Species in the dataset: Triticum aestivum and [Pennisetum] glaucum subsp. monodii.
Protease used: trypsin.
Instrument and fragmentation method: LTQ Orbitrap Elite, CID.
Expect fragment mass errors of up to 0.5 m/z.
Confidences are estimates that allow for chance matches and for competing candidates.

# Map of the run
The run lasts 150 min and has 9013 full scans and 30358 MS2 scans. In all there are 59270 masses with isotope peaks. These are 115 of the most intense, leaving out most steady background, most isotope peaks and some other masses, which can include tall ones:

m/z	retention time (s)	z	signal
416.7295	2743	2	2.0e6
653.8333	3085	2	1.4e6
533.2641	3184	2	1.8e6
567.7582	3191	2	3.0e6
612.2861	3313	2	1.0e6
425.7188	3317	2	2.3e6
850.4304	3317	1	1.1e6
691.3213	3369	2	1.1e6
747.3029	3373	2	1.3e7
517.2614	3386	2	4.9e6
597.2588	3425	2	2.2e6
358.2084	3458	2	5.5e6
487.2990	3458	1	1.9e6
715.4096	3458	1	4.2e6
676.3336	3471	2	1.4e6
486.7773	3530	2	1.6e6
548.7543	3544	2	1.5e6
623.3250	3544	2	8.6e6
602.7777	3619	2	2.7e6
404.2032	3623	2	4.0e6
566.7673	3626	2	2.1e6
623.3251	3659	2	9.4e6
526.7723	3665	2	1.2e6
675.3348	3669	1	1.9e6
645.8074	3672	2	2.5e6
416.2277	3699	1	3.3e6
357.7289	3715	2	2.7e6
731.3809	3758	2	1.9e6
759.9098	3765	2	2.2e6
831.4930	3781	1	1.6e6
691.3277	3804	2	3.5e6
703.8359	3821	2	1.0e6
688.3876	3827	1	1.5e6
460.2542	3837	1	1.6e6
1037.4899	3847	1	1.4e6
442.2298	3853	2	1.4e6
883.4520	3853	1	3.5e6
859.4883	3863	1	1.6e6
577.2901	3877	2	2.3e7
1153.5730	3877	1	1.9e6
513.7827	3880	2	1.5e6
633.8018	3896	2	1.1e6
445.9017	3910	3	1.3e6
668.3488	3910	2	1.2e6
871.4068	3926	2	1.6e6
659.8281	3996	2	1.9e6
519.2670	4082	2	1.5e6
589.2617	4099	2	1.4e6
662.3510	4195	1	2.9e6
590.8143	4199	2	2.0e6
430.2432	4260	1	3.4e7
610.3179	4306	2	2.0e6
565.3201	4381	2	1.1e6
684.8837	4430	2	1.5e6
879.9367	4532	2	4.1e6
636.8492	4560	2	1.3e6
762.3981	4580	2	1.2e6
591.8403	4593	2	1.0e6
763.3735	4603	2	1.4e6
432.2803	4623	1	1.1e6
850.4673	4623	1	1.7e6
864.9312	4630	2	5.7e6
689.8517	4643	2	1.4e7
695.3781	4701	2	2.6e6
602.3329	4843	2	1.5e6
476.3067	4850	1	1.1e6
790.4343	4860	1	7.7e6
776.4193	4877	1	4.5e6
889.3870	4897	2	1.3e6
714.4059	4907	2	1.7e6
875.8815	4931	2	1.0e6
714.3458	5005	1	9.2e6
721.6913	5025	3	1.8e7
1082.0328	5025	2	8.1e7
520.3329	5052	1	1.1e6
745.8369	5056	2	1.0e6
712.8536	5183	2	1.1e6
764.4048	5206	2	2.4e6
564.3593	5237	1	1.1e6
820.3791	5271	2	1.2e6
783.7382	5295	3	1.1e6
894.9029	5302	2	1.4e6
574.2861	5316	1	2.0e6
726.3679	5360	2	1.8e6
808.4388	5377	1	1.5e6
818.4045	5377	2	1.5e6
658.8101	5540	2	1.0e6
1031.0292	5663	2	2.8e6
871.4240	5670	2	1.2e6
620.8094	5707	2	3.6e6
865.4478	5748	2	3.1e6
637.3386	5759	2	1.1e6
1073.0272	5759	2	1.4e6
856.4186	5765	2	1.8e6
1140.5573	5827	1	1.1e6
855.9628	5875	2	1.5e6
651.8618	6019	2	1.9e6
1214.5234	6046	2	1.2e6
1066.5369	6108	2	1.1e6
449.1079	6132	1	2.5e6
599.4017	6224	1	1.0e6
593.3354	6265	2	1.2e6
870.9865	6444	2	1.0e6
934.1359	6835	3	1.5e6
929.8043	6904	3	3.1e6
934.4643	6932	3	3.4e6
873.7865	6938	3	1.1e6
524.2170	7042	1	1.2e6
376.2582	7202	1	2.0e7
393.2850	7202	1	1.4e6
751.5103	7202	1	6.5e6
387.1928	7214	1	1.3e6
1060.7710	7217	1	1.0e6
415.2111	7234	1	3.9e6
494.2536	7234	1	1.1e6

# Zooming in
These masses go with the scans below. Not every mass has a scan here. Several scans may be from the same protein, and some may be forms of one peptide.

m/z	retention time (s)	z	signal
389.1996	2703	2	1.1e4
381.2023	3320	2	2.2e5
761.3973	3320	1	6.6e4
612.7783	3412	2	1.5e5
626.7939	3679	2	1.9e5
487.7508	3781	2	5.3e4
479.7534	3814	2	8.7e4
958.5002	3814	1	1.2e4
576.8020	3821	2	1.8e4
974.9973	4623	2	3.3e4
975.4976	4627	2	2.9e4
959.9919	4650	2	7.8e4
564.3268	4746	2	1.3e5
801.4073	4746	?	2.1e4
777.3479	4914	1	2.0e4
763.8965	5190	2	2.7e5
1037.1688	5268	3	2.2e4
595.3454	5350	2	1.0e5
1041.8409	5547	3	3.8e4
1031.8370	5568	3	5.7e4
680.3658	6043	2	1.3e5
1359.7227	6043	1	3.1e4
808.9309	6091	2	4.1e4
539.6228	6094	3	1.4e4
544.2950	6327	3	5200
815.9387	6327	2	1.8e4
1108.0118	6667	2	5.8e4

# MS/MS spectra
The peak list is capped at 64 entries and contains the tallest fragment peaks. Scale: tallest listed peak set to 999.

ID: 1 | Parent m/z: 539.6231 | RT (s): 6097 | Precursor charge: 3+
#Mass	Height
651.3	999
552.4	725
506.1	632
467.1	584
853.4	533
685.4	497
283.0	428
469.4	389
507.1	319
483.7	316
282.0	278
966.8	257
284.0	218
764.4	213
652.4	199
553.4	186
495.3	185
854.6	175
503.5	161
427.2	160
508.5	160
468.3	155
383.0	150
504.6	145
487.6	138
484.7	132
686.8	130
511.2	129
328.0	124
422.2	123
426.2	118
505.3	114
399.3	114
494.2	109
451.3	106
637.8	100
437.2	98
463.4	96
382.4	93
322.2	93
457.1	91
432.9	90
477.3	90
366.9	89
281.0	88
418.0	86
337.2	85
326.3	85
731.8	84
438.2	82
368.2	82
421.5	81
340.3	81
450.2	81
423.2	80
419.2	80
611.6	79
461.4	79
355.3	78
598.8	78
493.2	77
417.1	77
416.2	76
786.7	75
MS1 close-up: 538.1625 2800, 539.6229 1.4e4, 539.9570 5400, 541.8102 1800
Likeliest peptide: LTVEEIPAIVDDFR - 60% or LTVEEIPALVDDFR - 40%
Source protein: a variant or close relative of NADH:flavin oxidoreductase/NADH oxidase N-terminal domain-containing protein (CFC21_004800, A0A9R1IN86, Triticum aestivum)
Fragment ions (top candidate):
651.3 y5
552.4 y4
467.1 y8(2+)
853.4 b8
685.4 b6
483.7 b9(2+)
764.4 y6
553.4 y4 M+1
854.6 b8 M+1
383.0 b7-H2O(2+) or y6(2+)
437.2 y3
322.2 y2

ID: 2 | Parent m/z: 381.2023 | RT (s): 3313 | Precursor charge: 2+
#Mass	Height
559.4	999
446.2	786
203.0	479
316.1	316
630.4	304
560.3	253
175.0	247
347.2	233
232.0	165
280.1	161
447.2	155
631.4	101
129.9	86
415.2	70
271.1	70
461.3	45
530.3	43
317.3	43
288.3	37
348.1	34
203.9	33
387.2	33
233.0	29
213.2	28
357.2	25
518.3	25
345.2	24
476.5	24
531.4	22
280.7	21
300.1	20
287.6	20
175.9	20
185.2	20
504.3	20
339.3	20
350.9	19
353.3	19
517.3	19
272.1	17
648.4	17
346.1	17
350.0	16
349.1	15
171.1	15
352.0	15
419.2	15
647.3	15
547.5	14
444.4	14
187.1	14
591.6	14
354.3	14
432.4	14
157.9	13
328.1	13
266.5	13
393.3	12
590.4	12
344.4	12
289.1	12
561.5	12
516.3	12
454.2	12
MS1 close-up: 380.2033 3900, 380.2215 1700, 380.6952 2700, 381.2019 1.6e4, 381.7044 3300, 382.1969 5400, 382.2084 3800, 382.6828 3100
Likeliest peptide: MAIVDGR - 90% or MALVDGR - 10%
Source protein: NADH:flavin oxidoreductase/NADH oxidase N-terminal domain-containing protein (CFC21_004800, A0A9R1IN86, Triticum aestivum)
Fragment ions (top candidate):
559.4 y5
446.2 y4
203.0 b2
316.1 b3
630.4 y6
560.3 y5 M+1
175.0 y1 or a2
347.2 y3
232.0 y2
280.1 y5(2+)
447.2 y4 M+1
631.4 y6 M+1
415.2 b4
530.3 b5
288.3 a3
387.2 a4

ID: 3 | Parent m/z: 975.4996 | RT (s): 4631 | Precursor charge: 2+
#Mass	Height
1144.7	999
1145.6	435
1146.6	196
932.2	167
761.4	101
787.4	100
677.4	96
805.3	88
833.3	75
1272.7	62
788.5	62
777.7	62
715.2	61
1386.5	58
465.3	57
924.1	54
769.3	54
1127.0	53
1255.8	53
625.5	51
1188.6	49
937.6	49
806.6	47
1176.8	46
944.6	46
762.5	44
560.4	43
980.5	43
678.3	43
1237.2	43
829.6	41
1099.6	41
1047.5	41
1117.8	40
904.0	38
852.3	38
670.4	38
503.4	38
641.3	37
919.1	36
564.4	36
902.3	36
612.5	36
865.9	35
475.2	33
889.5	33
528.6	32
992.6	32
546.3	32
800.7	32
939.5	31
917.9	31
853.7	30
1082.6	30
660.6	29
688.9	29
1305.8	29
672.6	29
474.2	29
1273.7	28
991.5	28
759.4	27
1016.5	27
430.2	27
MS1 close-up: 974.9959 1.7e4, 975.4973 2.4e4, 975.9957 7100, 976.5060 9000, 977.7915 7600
Likeliest peptide: VSTFELQPGGTAPLSSTEK at M+1 - 90%
Source protein: a variant or close relative of NADH:flavin oxidoreductase/NADH oxidase N-terminal domain-containing protein (CFC21_004800, A0A9R1IN86, Triticum aestivum)
Fragment ions:
1144.7 y12
1145.6 y12 M+1
761.4 y7
787.4 b7-H2O
677.4 b6
805.3 b7
1272.7 y13
1188.6 b12
762.5 y7 M+1
678.3 b6 M+1
1099.6 b11-H2O
1047.5 y11
546.3 b5-H2O
1273.7 y13 M+1
1016.5 b10

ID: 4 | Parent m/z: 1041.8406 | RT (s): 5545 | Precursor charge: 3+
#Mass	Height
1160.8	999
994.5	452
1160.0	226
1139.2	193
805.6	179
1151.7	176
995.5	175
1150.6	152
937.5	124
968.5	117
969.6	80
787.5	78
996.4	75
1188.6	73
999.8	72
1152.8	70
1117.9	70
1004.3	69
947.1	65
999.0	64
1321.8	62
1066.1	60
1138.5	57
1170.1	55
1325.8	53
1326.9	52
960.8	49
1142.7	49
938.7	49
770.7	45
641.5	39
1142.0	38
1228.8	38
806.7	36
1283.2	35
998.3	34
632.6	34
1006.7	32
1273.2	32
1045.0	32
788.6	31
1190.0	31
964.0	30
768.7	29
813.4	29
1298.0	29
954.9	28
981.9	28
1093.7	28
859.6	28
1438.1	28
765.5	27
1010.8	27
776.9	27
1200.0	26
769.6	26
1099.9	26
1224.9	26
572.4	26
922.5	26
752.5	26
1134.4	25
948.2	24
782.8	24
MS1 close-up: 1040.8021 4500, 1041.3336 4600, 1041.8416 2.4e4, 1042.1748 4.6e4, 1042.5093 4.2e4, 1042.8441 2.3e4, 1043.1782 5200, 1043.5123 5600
Likeliest peptide: VSTFELQPGGTAPLSSTEK(carb)GVGPQMSFDGR - 40%
Source protein: a variant or close relative of NADH:flavin oxidoreductase/NADH oxidase N-terminal domain-containing protein (CFC21_004800, A0A9R1IN86, Triticum aestivum), if the peptide is right
Fragment ions:
994.5 y9
1160.0 y23(2+)
805.6 b7
995.5 y9 M+1
1150.6 y11
937.5 y8
968.5 y18(2+)
1188.6 b12
1321.8 y12
1142.7 b23(2+)
806.7 b7 M+1
1093.7 y10

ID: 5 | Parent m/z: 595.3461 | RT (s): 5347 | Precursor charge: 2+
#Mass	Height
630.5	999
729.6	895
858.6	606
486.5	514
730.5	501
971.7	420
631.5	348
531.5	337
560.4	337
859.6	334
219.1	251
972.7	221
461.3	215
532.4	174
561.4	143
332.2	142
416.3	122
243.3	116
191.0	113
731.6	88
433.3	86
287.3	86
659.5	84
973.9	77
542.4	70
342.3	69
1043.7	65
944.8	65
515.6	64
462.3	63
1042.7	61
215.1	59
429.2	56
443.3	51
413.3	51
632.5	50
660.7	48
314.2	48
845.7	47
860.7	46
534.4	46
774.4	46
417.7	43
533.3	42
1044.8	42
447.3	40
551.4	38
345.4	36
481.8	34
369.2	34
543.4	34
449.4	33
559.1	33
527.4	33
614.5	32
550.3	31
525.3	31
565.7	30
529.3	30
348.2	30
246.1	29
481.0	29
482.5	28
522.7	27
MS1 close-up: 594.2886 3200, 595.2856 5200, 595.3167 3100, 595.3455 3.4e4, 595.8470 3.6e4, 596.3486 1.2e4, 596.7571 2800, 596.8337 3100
Likeliest peptide: FALEVVDAVVK - 99%
Source protein: NADH:flavin oxidoreductase/NADH oxidase N-terminal domain-containing protein (CFC21_004800, A0A9R1IN86, Triticum aestivum)
Fragment ions:
630.5 y6
729.6 y7
858.6 y8
486.5 y9(2+)
730.5 y7 M+1
971.7 y9
631.5 y6 M+1
531.5 y5
560.4 b5
859.6 y8 M+1
219.1 b2
972.7 y9 M+1
461.3 b4
561.4 b5 M+1
332.2 b3
416.3 y4
433.3 a4
659.5 b6
542.4 b5-H2O
1043.7 b10
462.3 b4 M+1
1042.7 y10
443.3 b4-H2O
774.4 b7
1044.8 b10 M+1
345.4 y3
543.4 b5-H2O M+1

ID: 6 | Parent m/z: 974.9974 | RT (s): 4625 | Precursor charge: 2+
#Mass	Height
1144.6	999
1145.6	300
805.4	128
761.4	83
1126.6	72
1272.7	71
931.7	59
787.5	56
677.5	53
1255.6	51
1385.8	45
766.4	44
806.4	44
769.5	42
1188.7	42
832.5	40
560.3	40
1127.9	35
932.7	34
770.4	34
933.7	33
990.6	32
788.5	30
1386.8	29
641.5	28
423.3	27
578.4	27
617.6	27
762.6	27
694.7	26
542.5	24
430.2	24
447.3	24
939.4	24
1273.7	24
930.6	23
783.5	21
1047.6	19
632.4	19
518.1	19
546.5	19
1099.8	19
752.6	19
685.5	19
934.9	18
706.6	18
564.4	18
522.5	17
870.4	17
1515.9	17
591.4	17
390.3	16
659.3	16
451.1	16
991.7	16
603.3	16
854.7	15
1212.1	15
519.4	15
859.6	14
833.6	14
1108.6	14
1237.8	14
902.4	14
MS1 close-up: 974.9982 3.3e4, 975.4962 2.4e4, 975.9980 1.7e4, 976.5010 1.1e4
Likeliest peptide: VSTFELQPGGTAPLSSTEK - 90%
Source protein: a variant or close relative of NADH:flavin oxidoreductase/NADH oxidase N-terminal domain-containing protein (CFC21_004800, A0A9R1IN86, Triticum aestivum)
Fragment ions:
1144.6 y12
1145.6 y12 M+1
805.4 b7
761.4 y7
1126.6 y12-H2O
1272.7 y13
787.5 b7-H2O
677.5 b6
1255.6 y13-NH3
1385.8 y14
806.4 b7 M+1
1188.7 b12
832.5 y8
990.6 y10
1386.8 y14 M+1
762.6 y7 M+1
447.3 y4-NH3
1273.7 y13 M+1
991.7 y10 M+1
833.6 y8 M+1

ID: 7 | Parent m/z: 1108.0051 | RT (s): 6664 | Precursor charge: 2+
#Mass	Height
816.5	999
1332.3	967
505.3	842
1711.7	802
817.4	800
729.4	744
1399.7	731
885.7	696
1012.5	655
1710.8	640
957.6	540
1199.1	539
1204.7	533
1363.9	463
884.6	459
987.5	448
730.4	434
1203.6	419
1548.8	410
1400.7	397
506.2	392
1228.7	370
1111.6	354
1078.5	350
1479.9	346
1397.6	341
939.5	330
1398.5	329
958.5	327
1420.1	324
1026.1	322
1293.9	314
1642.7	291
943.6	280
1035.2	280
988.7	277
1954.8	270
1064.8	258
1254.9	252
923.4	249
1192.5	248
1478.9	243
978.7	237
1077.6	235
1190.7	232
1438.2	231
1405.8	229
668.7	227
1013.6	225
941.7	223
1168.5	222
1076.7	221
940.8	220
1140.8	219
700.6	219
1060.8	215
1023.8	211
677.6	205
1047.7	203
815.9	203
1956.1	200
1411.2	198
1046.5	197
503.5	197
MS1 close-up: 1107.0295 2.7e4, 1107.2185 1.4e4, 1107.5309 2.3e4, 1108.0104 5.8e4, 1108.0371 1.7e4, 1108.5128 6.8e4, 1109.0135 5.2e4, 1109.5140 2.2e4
Likeliest peptide: TTFYTSDPVVGYTDYPFLE - 75%
Source protein: a variant or close relative of NADH:flavin oxidoreductase/NADH oxidase N-terminal domain-containing protein (CFC21_004800, A0A9R1IN86, Triticum aestivum), if the peptide is right
Fragment ions:
816.5 b7
505.3 y4
1711.7 b15 M+1
1399.7 y12
1012.5 b9
1710.8 b15
884.6 y7
1203.6 y10
1400.7 y12 M+1
1111.6 b10
1954.8 b17
1013.6 b9 M+1
1168.5 b11
1047.7 y8

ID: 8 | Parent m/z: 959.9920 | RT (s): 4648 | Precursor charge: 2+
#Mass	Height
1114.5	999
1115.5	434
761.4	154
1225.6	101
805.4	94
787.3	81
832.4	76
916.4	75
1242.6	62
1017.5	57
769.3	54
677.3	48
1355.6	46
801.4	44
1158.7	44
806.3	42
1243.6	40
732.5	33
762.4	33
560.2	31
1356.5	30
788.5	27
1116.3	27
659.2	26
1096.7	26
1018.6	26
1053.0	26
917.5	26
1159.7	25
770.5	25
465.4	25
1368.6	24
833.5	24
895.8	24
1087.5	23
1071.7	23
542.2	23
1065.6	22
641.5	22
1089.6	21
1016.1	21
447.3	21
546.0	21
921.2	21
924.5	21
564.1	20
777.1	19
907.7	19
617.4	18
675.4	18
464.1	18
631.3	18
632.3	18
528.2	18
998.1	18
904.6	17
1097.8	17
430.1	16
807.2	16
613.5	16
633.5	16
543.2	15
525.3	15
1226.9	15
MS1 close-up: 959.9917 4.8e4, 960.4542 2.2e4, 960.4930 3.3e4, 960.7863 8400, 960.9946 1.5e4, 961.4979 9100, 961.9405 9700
Likeliest peptide: VSTFELQPGGAAPLSSTEK - 99%
Source protein: NADH:flavin oxidoreductase/NADH oxidase N-terminal domain-containing protein (CFC21_004800, A0A9R1IN86, Triticum aestivum)
Fragment ions:
1114.5 y12
1115.5 y12 M+1
761.4 y7
1225.6 y13-NH3
805.4 b7
787.3 b7-H2O
832.4 y8
1242.6 y13
1017.5 y11
677.3 b6
1355.6 y14
1158.7 b12
806.3 b7 M+1
1243.6 y13 M+1
762.4 y7 M+1
1356.5 y14 M+1
788.5 b7-H2O M+1
659.2 b6-H2O
1018.6 y11 M+1
1159.7 b12 M+1
1368.6 b14
833.5 y8 M+1
1087.5 b11

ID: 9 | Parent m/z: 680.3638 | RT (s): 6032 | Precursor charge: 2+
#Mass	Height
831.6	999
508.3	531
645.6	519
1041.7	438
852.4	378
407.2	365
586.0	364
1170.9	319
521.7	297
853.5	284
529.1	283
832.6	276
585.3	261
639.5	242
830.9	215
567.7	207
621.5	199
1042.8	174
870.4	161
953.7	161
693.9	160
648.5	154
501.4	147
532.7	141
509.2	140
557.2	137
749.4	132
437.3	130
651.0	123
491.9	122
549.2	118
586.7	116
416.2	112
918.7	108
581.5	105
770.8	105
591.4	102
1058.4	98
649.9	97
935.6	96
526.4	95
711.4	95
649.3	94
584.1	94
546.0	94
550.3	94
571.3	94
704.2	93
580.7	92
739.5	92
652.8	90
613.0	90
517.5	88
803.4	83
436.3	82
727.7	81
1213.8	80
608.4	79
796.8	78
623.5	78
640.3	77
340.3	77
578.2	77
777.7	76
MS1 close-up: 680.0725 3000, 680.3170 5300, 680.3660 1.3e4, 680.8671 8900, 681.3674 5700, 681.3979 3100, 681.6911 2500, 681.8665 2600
Likeliest peptide: (ac)-M(ox)EPIPLLTPYK - 99%
Source protein: NADH:flavin oxidoreductase/NADH oxidase N-terminal domain-containing protein (CFC21_004800, A0A9R1IN86, Triticum aestivum)
Fragment ions:
831.6 y7
508.3 y4
1041.7 y9
852.4 b7
407.2 y3
586.0 y10(2+)
1170.9 y10
529.1 b4
832.6 y7 M+1
621.5 y5
1042.8 y9 M+1
953.7 b8
501.4 a4
509.2 y4 M+1
416.2 b3
935.6 b8-H2O
739.5 b6
1213.8 b10
608.4 b5-H2O

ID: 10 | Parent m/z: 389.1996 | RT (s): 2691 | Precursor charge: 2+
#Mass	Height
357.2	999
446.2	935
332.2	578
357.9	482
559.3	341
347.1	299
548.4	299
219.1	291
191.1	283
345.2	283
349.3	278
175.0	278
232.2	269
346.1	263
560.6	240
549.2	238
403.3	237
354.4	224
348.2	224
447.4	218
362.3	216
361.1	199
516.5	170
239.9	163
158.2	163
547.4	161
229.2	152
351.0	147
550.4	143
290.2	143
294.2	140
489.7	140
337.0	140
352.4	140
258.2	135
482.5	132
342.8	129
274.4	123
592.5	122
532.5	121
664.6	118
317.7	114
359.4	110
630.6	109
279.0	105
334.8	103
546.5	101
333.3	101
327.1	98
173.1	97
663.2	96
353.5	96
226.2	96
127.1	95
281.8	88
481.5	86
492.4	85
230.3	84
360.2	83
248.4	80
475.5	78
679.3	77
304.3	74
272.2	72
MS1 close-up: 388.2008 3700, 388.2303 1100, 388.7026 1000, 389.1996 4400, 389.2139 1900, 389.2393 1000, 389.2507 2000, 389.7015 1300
Against scan 2, the neutral mass is about 15.99 Da heavier. Shared peaks include scan 2's y2, y4 and y5. Shifted by that mass: scan 2's b2 to 219.1, b3 to 332.2.
Likeliest peptide: M(ox)AIVDGR - 85% or M(ox)ALVDGR - 10%
Source protein: NADH:flavin oxidoreductase/NADH oxidase N-terminal domain-containing protein (CFC21_004800, A0A9R1IN86, Triticum aestivum)
Fragment ions (top candidate):
446.2 y4
332.2 b3
559.3 y5
219.1 b2
191.1 a2
232.2 y2
447.4 y4 M+1
304.3 a3

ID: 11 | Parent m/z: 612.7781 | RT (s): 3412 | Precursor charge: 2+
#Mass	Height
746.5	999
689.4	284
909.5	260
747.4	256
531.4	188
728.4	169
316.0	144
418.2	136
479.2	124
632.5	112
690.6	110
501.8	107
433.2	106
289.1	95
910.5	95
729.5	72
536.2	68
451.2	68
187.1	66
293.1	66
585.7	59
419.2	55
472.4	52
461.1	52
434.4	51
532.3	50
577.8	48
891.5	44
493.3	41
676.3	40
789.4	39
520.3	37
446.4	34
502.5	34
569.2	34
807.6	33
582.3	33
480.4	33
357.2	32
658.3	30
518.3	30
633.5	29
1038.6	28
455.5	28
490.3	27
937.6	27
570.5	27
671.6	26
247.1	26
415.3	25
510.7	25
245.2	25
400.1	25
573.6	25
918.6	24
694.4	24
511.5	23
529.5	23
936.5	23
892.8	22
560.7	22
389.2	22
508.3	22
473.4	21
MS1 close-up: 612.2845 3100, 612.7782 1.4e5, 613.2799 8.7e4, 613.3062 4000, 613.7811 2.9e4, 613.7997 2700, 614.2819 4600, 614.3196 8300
Likeliest peptide: ADEYGGTLENR - 99%
Source protein: a variant or close relative of NADH:flavin oxidoreductase/NADH oxidase N-terminal domain-containing protein (CFC21_004800, A0A9R1IN86, Triticum aestivum)
Fragment ions:
746.5 y7
689.4 y6
909.5 y8
747.4 y7 M+1
531.4 y4
728.4 y7-H2O
316.0 b3
418.2 y3
479.2 b4
632.5 y5
690.6 y6 M+1
289.1 y2
910.5 y8 M+1
536.2 b5
451.2 a4
187.1 b2
532.3 y4 M+1
891.5 y8-H2O
676.3 b7-H2O
789.4 b8-H2O
807.6 b8
480.4 b4 M+1
518.3 b5-H2O
633.5 y5 M+1
1038.6 y9
694.4 b7
936.5 b9

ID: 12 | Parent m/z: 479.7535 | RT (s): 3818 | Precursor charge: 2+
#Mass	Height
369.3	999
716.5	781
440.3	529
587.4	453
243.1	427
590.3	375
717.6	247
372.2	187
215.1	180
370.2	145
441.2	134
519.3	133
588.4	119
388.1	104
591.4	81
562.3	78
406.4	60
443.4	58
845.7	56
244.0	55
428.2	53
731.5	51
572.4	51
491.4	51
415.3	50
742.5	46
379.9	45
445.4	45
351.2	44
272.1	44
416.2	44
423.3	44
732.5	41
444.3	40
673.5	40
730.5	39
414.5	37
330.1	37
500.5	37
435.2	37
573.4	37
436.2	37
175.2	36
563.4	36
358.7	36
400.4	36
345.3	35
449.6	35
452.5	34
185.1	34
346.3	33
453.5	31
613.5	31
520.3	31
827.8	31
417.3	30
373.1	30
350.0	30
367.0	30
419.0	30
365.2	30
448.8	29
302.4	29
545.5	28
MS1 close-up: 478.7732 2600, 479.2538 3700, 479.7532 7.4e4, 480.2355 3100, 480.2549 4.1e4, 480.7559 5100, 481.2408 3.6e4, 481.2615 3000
Likeliest peptide: LEEFAPPR - 99%
Source protein: a variant or close relative of NADH:flavin oxidoreductase/NADH oxidase N-terminal domain-containing protein (CFC21_004800, A0A9R1IN86, Triticum aestivum)
Fragment ions:
369.3 y3
716.5 y6
440.3 y4
587.4 y5
243.1 b2
590.3 b5
717.6 y6 M+1
372.2 b3
215.1 a2
370.2 y3 M+1
441.2 y4 M+1
519.3 b4
588.4 y5 M+1
591.4 b5 M+1
562.3 a5
572.4 b5-H2O
351.2 y3-H2O
272.1 y2
175.2 y1
520.3 b4 M+1
373.1 b3 M+1

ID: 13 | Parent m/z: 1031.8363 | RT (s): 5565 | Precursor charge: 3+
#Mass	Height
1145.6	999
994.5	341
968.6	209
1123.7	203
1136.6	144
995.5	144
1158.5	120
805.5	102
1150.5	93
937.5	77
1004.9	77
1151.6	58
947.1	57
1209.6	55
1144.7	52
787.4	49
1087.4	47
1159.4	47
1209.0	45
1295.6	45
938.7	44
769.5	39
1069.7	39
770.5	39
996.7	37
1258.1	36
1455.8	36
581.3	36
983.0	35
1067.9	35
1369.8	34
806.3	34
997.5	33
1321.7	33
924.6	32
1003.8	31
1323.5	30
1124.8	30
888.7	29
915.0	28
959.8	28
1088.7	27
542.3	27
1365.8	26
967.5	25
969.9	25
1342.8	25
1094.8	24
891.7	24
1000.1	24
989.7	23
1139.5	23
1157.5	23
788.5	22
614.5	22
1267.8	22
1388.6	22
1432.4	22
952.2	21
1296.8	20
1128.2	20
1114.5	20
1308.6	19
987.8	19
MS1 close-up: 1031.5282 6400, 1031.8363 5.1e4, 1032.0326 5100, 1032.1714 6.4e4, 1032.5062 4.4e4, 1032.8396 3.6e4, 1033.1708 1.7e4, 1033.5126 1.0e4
Likeliest peptide: VSTFELQPGGAAPLSSTEK(carb)GVGPQMSFDGR - 40%
Source protein: NADH:flavin oxidoreductase/NADH oxidase N-terminal domain-containing protein (CFC21_004800, A0A9R1IN86, Triticum aestivum), if the peptide is right
Fragment ions:
994.5 y9
968.6 y18(2+)
995.5 y9 M+1
1158.5 b12
805.5 b7
1150.5 y11
937.5 y8
1151.6 y11 M+1
787.4 b7-H2O
1159.4 b12 M+1
938.7 y8 M+1
1455.8 b15
581.3 y5
806.3 b7 M+1
788.5 b7-H2O M+1

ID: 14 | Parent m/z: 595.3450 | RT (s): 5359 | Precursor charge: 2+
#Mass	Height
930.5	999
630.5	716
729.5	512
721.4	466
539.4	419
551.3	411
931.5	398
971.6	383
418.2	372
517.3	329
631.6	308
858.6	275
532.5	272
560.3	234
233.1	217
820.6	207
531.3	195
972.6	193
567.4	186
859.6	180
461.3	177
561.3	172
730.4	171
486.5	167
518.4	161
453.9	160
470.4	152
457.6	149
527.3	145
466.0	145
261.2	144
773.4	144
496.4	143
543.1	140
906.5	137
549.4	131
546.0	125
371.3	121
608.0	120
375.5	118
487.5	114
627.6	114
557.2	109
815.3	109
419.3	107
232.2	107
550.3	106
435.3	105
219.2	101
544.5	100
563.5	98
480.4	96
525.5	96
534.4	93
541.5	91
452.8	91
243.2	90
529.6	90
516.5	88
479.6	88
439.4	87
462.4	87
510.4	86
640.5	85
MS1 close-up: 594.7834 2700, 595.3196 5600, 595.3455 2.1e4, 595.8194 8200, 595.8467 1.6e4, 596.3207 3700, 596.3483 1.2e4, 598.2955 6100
The same precursor as scan 5 and at about the same time. Shared peaks include that scan's b2, b4, y5, y6, y7, y8, y9 and y9(2+).
Likeliest peptide: FALEVVDAVVK - 95%
Source protein: NADH:flavin oxidoreductase/NADH oxidase N-terminal domain-containing protein (CFC21_004800, A0A9R1IN86, Triticum aestivum)
Fragment ions:
630.5 y6
729.5 y7
971.6 y9
631.6 y6 M+1
858.6 y8
531.3 y5
972.6 y9 M+1
859.6 y8 M+1
461.3 b4
730.4 y7 M+1
486.5 y9(2+)
219.2 b2

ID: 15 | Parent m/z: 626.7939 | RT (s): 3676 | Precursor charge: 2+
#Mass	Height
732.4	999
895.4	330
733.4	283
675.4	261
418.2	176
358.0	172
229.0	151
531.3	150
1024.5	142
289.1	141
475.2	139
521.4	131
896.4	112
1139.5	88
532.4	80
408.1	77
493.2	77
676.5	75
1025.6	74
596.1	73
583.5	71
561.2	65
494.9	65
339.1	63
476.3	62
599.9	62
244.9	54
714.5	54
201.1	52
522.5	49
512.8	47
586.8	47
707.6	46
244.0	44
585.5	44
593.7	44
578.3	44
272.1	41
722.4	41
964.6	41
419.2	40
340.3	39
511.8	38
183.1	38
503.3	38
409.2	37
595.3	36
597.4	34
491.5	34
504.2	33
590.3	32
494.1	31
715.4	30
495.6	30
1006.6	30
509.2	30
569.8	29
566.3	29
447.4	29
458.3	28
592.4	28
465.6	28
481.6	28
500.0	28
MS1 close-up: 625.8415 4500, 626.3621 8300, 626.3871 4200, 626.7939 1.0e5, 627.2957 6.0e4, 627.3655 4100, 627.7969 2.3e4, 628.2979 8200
Likeliest peptide: IDEYGGSLENR - 99%
Source protein: a variant or close relative of NADH:flavin oxidoreductase/NADH oxidase N-terminal domain-containing protein (CFC21_004800, A0A9R1IN86, Triticum aestivum)
Fragment ions:
732.4 y7
895.4 y8
733.4 y7 M+1
675.4 y6
418.2 y3
358.0 b3
229.0 b2
531.3 y4
1024.5 y9
289.1 y2
521.4 b4
896.4 y8 M+1
1139.5 y10
493.2 a4
676.5 y6 M+1
1025.6 y9 M+1
201.1 a2
522.5 b4 M+1
512.8 y9(2+)
578.3 b5
272.1 y2-NH3
722.4 b7
419.2 y3 M+1
503.3 b4-H2O

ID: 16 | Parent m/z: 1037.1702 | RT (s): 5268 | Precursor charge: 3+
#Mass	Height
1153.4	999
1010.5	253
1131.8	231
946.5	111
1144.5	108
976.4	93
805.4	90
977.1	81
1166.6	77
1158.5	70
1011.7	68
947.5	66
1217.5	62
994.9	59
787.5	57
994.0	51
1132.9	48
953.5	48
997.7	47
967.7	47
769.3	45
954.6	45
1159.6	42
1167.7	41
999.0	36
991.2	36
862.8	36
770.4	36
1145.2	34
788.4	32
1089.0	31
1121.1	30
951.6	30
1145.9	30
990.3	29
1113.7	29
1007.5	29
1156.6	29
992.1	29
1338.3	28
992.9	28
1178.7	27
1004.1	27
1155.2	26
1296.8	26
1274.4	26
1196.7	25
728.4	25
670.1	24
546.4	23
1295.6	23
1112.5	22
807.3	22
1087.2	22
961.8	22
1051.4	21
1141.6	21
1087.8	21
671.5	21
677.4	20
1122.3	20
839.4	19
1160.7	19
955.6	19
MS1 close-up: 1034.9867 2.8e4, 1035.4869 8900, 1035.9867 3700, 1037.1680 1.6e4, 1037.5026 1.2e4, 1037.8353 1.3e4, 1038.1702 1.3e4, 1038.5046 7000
Likeliest peptide: VSTFELQPGGAAPLSSTEK(carb)GVGPQM(ox)SFDGR - 30%
Source protein: NADH:flavin oxidoreductase/NADH oxidase N-terminal domain-containing protein (CFC21_004800, A0A9R1IN86, Triticum aestivum), if the peptide is right
Fragment ions:
1153.4 y23(2+)
1010.5 y9
1144.5 y23-NH3(2+) or y23-H2O(2+)
976.4 y18(2+)
805.4 b7
1166.6 y11
1158.5 b12
953.5 y8
1159.6 b12 M+1
1167.7 y11 M+1
1338.3 y26(2+)
1141.6 b12-NH3
677.4 b6

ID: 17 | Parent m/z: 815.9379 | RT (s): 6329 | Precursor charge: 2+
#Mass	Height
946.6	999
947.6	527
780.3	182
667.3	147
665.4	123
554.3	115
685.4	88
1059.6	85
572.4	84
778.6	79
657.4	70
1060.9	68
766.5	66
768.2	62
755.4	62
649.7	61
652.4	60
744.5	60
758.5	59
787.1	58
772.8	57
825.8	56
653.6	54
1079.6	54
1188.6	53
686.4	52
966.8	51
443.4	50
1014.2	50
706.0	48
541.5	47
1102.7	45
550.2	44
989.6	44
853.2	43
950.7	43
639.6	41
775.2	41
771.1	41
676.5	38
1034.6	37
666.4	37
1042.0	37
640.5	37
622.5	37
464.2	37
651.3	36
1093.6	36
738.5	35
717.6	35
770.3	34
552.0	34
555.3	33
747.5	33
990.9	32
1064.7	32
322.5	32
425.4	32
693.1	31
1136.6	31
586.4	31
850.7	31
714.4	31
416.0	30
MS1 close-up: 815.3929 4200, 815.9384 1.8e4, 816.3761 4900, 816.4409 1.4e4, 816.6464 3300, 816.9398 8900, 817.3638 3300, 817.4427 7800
Likeliest peptide: LTVEEIPAIIDDFR - 99%
Source protein: NADH:flavin oxidoreductase/NADH oxidase N-terminal domain-containing protein (CFC21_004800, A0A9R1IN86, Triticum aestivum)
Fragment ions:
946.6 y8
947.6 y8 M+1
667.3 b6-H2O
665.4 y5
554.3 b5-H2O
685.4 b6
1059.6 y9
572.4 b5
778.6 y6
657.4 a6
1079.6 b10
1188.6 y10
686.4 b6 M+1
966.8 b9
443.4 b4
666.4 y5 M+1
555.3 b5-H2O M+1

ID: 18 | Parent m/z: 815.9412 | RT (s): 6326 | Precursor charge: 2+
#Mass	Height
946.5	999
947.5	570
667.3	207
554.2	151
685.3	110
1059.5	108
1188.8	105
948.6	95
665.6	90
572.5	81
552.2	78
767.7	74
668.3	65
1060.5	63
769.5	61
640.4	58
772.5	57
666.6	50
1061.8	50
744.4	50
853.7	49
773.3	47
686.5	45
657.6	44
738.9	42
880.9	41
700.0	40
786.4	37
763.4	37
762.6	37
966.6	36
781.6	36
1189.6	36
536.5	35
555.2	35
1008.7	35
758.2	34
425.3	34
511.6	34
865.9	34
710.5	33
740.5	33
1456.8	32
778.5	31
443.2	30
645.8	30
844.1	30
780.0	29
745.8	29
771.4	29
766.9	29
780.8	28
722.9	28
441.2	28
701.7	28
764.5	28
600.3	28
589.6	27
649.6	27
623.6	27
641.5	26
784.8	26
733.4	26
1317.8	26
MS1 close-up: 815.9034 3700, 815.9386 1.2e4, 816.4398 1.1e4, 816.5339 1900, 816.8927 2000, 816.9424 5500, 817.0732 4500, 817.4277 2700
The same precursor as scan 17 and at about the same time. The peaks in common include that scan's b5, b6, b9, y5, y6, y8, y9 and y10.
Likeliest peptide: LTVEEIPAIIDDFR - 99%
Source protein: NADH:flavin oxidoreductase/NADH oxidase N-terminal domain-containing protein (CFC21_004800, A0A9R1IN86, Triticum aestivum)
Fragment ions:
946.5 y8
947.5 y8 M+1
667.3 b6-H2O
554.2 b5-H2O
685.3 b6
1059.5 y9
1188.8 y10
665.6 y5
572.5 b5
668.3 b6-H2O M+1
1060.5 y9 M+1
666.6 y5 M+1
853.7 b8
686.5 b6 M+1
657.6 a6
966.6 b9
1189.6 y10 M+1
555.2 b5-H2O M+1
1456.8 b13
778.5 y6
443.2 b4
1317.8 y11

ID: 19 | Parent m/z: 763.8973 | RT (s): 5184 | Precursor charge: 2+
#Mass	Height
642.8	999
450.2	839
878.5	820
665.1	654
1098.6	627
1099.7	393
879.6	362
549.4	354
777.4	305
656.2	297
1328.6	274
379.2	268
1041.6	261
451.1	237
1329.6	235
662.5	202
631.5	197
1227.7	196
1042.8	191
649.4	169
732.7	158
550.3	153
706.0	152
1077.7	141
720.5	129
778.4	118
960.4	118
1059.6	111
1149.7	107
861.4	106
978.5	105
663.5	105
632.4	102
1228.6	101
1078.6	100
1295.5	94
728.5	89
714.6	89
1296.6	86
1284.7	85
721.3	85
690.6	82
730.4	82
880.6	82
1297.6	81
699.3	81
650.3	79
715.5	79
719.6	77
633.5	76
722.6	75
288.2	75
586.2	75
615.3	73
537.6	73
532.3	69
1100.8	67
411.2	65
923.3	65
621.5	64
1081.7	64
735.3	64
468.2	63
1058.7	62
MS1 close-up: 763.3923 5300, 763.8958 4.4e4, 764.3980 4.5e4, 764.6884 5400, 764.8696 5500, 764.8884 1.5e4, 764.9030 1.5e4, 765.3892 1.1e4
Likeliest peptide: VVTEGYTDLVAFGR - 99%
Source protein: NADH:flavin oxidoreductase/NADH oxidase N-terminal domain-containing protein (CFC21_004800, A0A9R1IN86, Triticum aestivum)
Fragment ions:
450.2 y4
878.5 y8
665.1 y12(2+)
1098.6 y10
1099.7 y10 M+1
879.6 y8 M+1
549.4 y5
777.4 y7
1328.6 y12
379.2 y3
1041.6 y9
451.1 y4 M+1
1329.6 y12 M+1
662.5 y6
631.5 b6-H2O
1227.7 y11
649.4 b6
550.3 y5 M+1
1077.7 b10
778.4 y7 M+1
1059.6 b10-H2O
978.5 b9
663.5 y6 M+1
632.4 b6-H2O M+1
1228.6 y11 M+1
1078.6 b10 M+1
714.6 y13(2+)
650.3 b6 M+1
532.3 y5-NH3
411.2 b4-H2O
621.5 a6
1081.7 y10-NH3
468.2 b5-H2O

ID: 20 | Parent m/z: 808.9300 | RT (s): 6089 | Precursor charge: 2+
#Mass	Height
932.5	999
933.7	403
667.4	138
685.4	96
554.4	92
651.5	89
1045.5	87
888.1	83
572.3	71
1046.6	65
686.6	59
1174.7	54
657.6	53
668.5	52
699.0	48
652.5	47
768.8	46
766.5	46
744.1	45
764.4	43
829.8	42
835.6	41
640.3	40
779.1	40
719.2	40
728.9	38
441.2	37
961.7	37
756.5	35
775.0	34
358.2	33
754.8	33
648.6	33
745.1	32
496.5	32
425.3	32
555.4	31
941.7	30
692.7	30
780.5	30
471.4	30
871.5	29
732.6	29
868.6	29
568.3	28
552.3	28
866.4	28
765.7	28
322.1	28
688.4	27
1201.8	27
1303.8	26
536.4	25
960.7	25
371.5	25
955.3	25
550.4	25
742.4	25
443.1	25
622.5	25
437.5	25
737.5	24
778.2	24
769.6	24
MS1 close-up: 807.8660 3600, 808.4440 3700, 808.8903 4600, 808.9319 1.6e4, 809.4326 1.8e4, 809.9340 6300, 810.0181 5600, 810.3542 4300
Likeliest peptide: LTVEEIPAIVDDFR - 60% or LTVEEIPALVDDFR - 40%
Source protein: a variant or close relative of NADH:flavin oxidoreductase/NADH oxidase N-terminal domain-containing protein (CFC21_004800, A0A9R1IN86, Triticum aestivum)
Fragment ions (top candidate):
932.5 y8
667.4 b6-H2O
685.4 b6
554.4 b5-H2O
651.5 y5
1045.5 y9
572.3 b5
1046.6 y9 M+1
1174.7 y10
668.5 b6-H2O M+1
425.3 b4-H2O
555.4 b5-H2O M+1
552.3 y4
322.1 y2
1303.8 y11
443.1 b4

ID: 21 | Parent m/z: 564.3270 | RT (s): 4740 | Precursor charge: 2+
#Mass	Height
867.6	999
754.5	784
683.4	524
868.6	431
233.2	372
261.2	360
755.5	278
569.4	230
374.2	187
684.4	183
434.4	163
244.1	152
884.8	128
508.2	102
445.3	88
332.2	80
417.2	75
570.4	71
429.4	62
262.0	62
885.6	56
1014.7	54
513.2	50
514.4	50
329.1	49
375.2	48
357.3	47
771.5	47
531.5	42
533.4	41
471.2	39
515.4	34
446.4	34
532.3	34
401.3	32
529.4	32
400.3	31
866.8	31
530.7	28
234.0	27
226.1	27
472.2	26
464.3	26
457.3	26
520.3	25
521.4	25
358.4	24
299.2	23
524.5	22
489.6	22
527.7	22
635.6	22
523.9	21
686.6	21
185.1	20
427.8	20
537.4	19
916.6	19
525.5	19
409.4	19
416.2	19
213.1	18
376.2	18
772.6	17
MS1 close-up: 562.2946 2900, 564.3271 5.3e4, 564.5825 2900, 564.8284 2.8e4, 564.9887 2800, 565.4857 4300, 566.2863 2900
Likeliest peptide: LFLANPDLPK - 90% or IFLANPDLPK - 10%
Source protein: NADH:flavin oxidoreductase/NADH oxidase N-terminal domain-containing protein (CFC21_004800, A0A9R1IN86, Triticum aestivum)
Fragment ions (top candidate):
867.6 y8
754.5 y7
683.4 y6
868.6 y8 M+1
233.2 a2
261.2 b2
755.5 y7 M+1
569.4 y5
374.2 b3
684.4 y6 M+1
434.4 y8(2+)
244.1 y2
508.2 y9(2+)
445.3 b4
570.4 y5 M+1
1014.7 y9
375.2 b3 M+1
357.3 y3
771.5 b7
446.4 b4 M+1
772.6 b7 M+1

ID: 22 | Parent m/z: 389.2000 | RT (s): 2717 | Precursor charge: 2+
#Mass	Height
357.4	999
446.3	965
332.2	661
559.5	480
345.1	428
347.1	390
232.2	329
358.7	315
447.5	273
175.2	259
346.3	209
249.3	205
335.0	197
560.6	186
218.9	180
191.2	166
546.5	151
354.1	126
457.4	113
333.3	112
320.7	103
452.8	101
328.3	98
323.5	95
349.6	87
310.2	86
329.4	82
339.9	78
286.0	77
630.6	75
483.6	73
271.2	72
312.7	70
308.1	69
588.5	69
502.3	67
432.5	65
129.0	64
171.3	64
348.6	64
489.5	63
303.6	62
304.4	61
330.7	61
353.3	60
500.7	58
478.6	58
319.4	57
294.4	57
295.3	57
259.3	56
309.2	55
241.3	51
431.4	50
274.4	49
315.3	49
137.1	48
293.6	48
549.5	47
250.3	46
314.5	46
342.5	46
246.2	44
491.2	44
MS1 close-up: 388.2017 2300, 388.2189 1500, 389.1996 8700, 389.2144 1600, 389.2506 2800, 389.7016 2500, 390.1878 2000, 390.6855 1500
Same precursor as scan 10 and at about the same time. Shared peaks include scan 10's b3, y2, y4 and y5.
Likeliest peptide: M(ox)AIVDGR - 90% or M(ox)ALVDGR - 10%
Source protein: NADH:flavin oxidoreductase/NADH oxidase N-terminal domain-containing protein (CFC21_004800, A0A9R1IN86, Triticum aestivum)
Fragment ions (top candidate):
446.3 y4
332.2 b3
559.5 y5
347.1 y3
232.2 y2
447.5 y4 M+1
175.2 y1
560.6 y5 M+1
191.2 a2
546.5 b5
630.6 y6
304.4 a3
431.4 b4

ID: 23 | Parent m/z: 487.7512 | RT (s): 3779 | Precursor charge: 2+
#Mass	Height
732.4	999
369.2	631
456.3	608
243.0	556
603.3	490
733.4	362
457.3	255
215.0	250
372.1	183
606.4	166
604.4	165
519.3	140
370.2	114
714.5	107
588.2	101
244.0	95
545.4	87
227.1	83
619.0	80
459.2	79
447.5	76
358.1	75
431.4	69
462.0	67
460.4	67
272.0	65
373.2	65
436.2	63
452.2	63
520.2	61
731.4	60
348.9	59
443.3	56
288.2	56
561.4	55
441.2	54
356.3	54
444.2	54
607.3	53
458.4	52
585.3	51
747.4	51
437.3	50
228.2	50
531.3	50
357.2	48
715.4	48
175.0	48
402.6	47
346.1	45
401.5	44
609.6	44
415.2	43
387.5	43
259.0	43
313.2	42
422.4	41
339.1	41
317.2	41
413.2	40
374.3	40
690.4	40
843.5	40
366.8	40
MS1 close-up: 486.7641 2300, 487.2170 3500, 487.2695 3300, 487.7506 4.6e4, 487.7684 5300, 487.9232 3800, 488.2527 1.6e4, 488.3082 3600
Likeliest peptide: LEEFSPPR - 99%
Source protein: NADH:flavin oxidoreductase/NADH oxidase N-terminal domain-containing protein (CFC21_004800, A0A9R1IN86, Triticum aestivum)
Fragment ions:
732.4 y6
369.2 y3
456.3 y4
243.0 b2
603.3 y5
733.4 y6 M+1
457.3 y4 M+1
215.0 a2
372.1 b3
606.4 b5
604.4 y5 M+1
519.3 b4
370.2 y3 M+1
714.5 y6-H2O
373.2 b3 M+1
520.2 b4 M+1
607.3 b5 M+1
585.3 y5-H2O
843.5 y7-H2O

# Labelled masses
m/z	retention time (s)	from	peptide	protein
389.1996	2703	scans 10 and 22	M(ox)AIVDGR	NADH:flavin oxidoreductase/NADH oxidase N-terminal domain-containing protein (A0A9R1IN86)
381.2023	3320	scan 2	MAIVDGR	NADH:flavin oxidoreductase/NADH oxidase N-terminal domain-containing protein (A0A9R1IN86)
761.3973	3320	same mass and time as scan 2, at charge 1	MAIVDGR	NADH:flavin oxidoreductase/NADH oxidase N-terminal domain-containing protein (A0A9R1IN86)
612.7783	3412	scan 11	ADEYGGTLENR	a variant or close relative of NADH:flavin oxidoreductase/NADH oxidase N-terminal domain-containing protein (A0A9R1IN86)
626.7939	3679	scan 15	IDEYGGSLENR	a variant or close relative of NADH:flavin oxidoreductase/NADH oxidase N-terminal domain-containing protein (A0A9R1IN86)
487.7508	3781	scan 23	LEEFSPPR	NADH:flavin oxidoreductase/NADH oxidase N-terminal domain-containing protein (A0A9R1IN86)
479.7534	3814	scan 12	LEEFAPPR	a variant or close relative of NADH:flavin oxidoreductase/NADH oxidase N-terminal domain-containing protein (A0A9R1IN86)
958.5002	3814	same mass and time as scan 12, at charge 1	LEEFAPPR	a variant or close relative of NADH:flavin oxidoreductase/NADH oxidase N-terminal domain-containing protein (A0A9R1IN86)
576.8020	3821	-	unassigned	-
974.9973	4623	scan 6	VSTFELQPGGTAPLSSTEK	a variant or close relative of NADH:flavin oxidoreductase/NADH oxidase N-terminal domain-containing protein (A0A9R1IN86)
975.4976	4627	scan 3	VSTFELQPGGTAPLSSTEK at M+1	a variant or close relative of NADH:flavin oxidoreductase/NADH oxidase N-terminal domain-containing protein (A0A9R1IN86)
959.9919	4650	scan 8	VSTFELQPGGAAPLSSTEK	NADH:flavin oxidoreductase/NADH oxidase N-terminal domain-containing protein (A0A9R1IN86)
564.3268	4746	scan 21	LFLANPDLPK	NADH:flavin oxidoreductase/NADH oxidase N-terminal domain-containing protein (A0A9R1IN86)
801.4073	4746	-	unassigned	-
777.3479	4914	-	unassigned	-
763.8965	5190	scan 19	VVTEGYTDLVAFGR	NADH:flavin oxidoreductase/NADH oxidase N-terminal domain-containing protein (A0A9R1IN86)
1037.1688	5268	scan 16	VSTFELQPGGAAPLSSTEK(carb)GVGPQM(ox)SFDGR (only a guess)	NADH:flavin oxidoreductase/NADH oxidase N-terminal domain-containing protein (A0A9R1IN86), if the peptide is right
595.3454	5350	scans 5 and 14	FALEVVDAVVK	NADH:flavin oxidoreductase/NADH oxidase N-terminal domain-containing protein (A0A9R1IN86)
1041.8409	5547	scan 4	VSTFELQPGGTAPLSSTEK(carb)GVGPQMSFDGR (only a guess)	a variant or close relative of NADH:flavin oxidoreductase/NADH oxidase N-terminal domain-containing protein (A0A9R1IN86), if the peptide is right
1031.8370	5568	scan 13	VSTFELQPGGAAPLSSTEK(carb)GVGPQMSFDGR (only a guess)	NADH:flavin oxidoreductase/NADH oxidase N-terminal domain-containing protein (A0A9R1IN86), if the peptide is right
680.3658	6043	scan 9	(ac)-M(ox)EPIPLLTPYK	NADH:flavin oxidoreductase/NADH oxidase N-terminal domain-containing protein (A0A9R1IN86)
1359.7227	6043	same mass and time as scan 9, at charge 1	(ac)-M(ox)EPIPLLTPYK	NADH:flavin oxidoreductase/NADH oxidase N-terminal domain-containing protein (A0A9R1IN86)
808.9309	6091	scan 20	LTVEEIPAIVDDFR (I or L uncertain)	a variant or close relative of NADH:flavin oxidoreductase/NADH oxidase N-terminal domain-containing protein (A0A9R1IN86)
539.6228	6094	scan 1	LTVEEIPAIVDDFR (I or L uncertain)	a variant or close relative of NADH:flavin oxidoreductase/NADH oxidase N-terminal domain-containing protein (A0A9R1IN86)
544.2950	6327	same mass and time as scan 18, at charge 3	LTVEEIPAIIDDFR	NADH:flavin oxidoreductase/NADH oxidase N-terminal domain-containing protein (A0A9R1IN86)
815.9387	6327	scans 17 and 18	LTVEEIPAIIDDFR	NADH:flavin oxidoreductase/NADH oxidase N-terminal domain-containing protein (A0A9R1IN86)
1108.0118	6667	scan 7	TTFYTSDPVVGYTDYPFLE (uncertain)	a variant or close relative of NADH:flavin oxidoreductase/NADH oxidase N-terminal domain-containing protein (A0A9R1IN86), if the peptide is right

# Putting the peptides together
- Scans 1, 2, 3, 5, 6, 8, 9, 10, 11, 12, 14, 15, 17, 18, 19, 20, 21, 22 and 23: 13 peptides of NADH:flavin oxidoreductase/NADH oxidase N-terminal domain-containing protein (CFC21_004800, A0A9R1IN86, Triticum aestivum) or of its close relatives. Scans 4, 7, 13 and 16 may belong here too.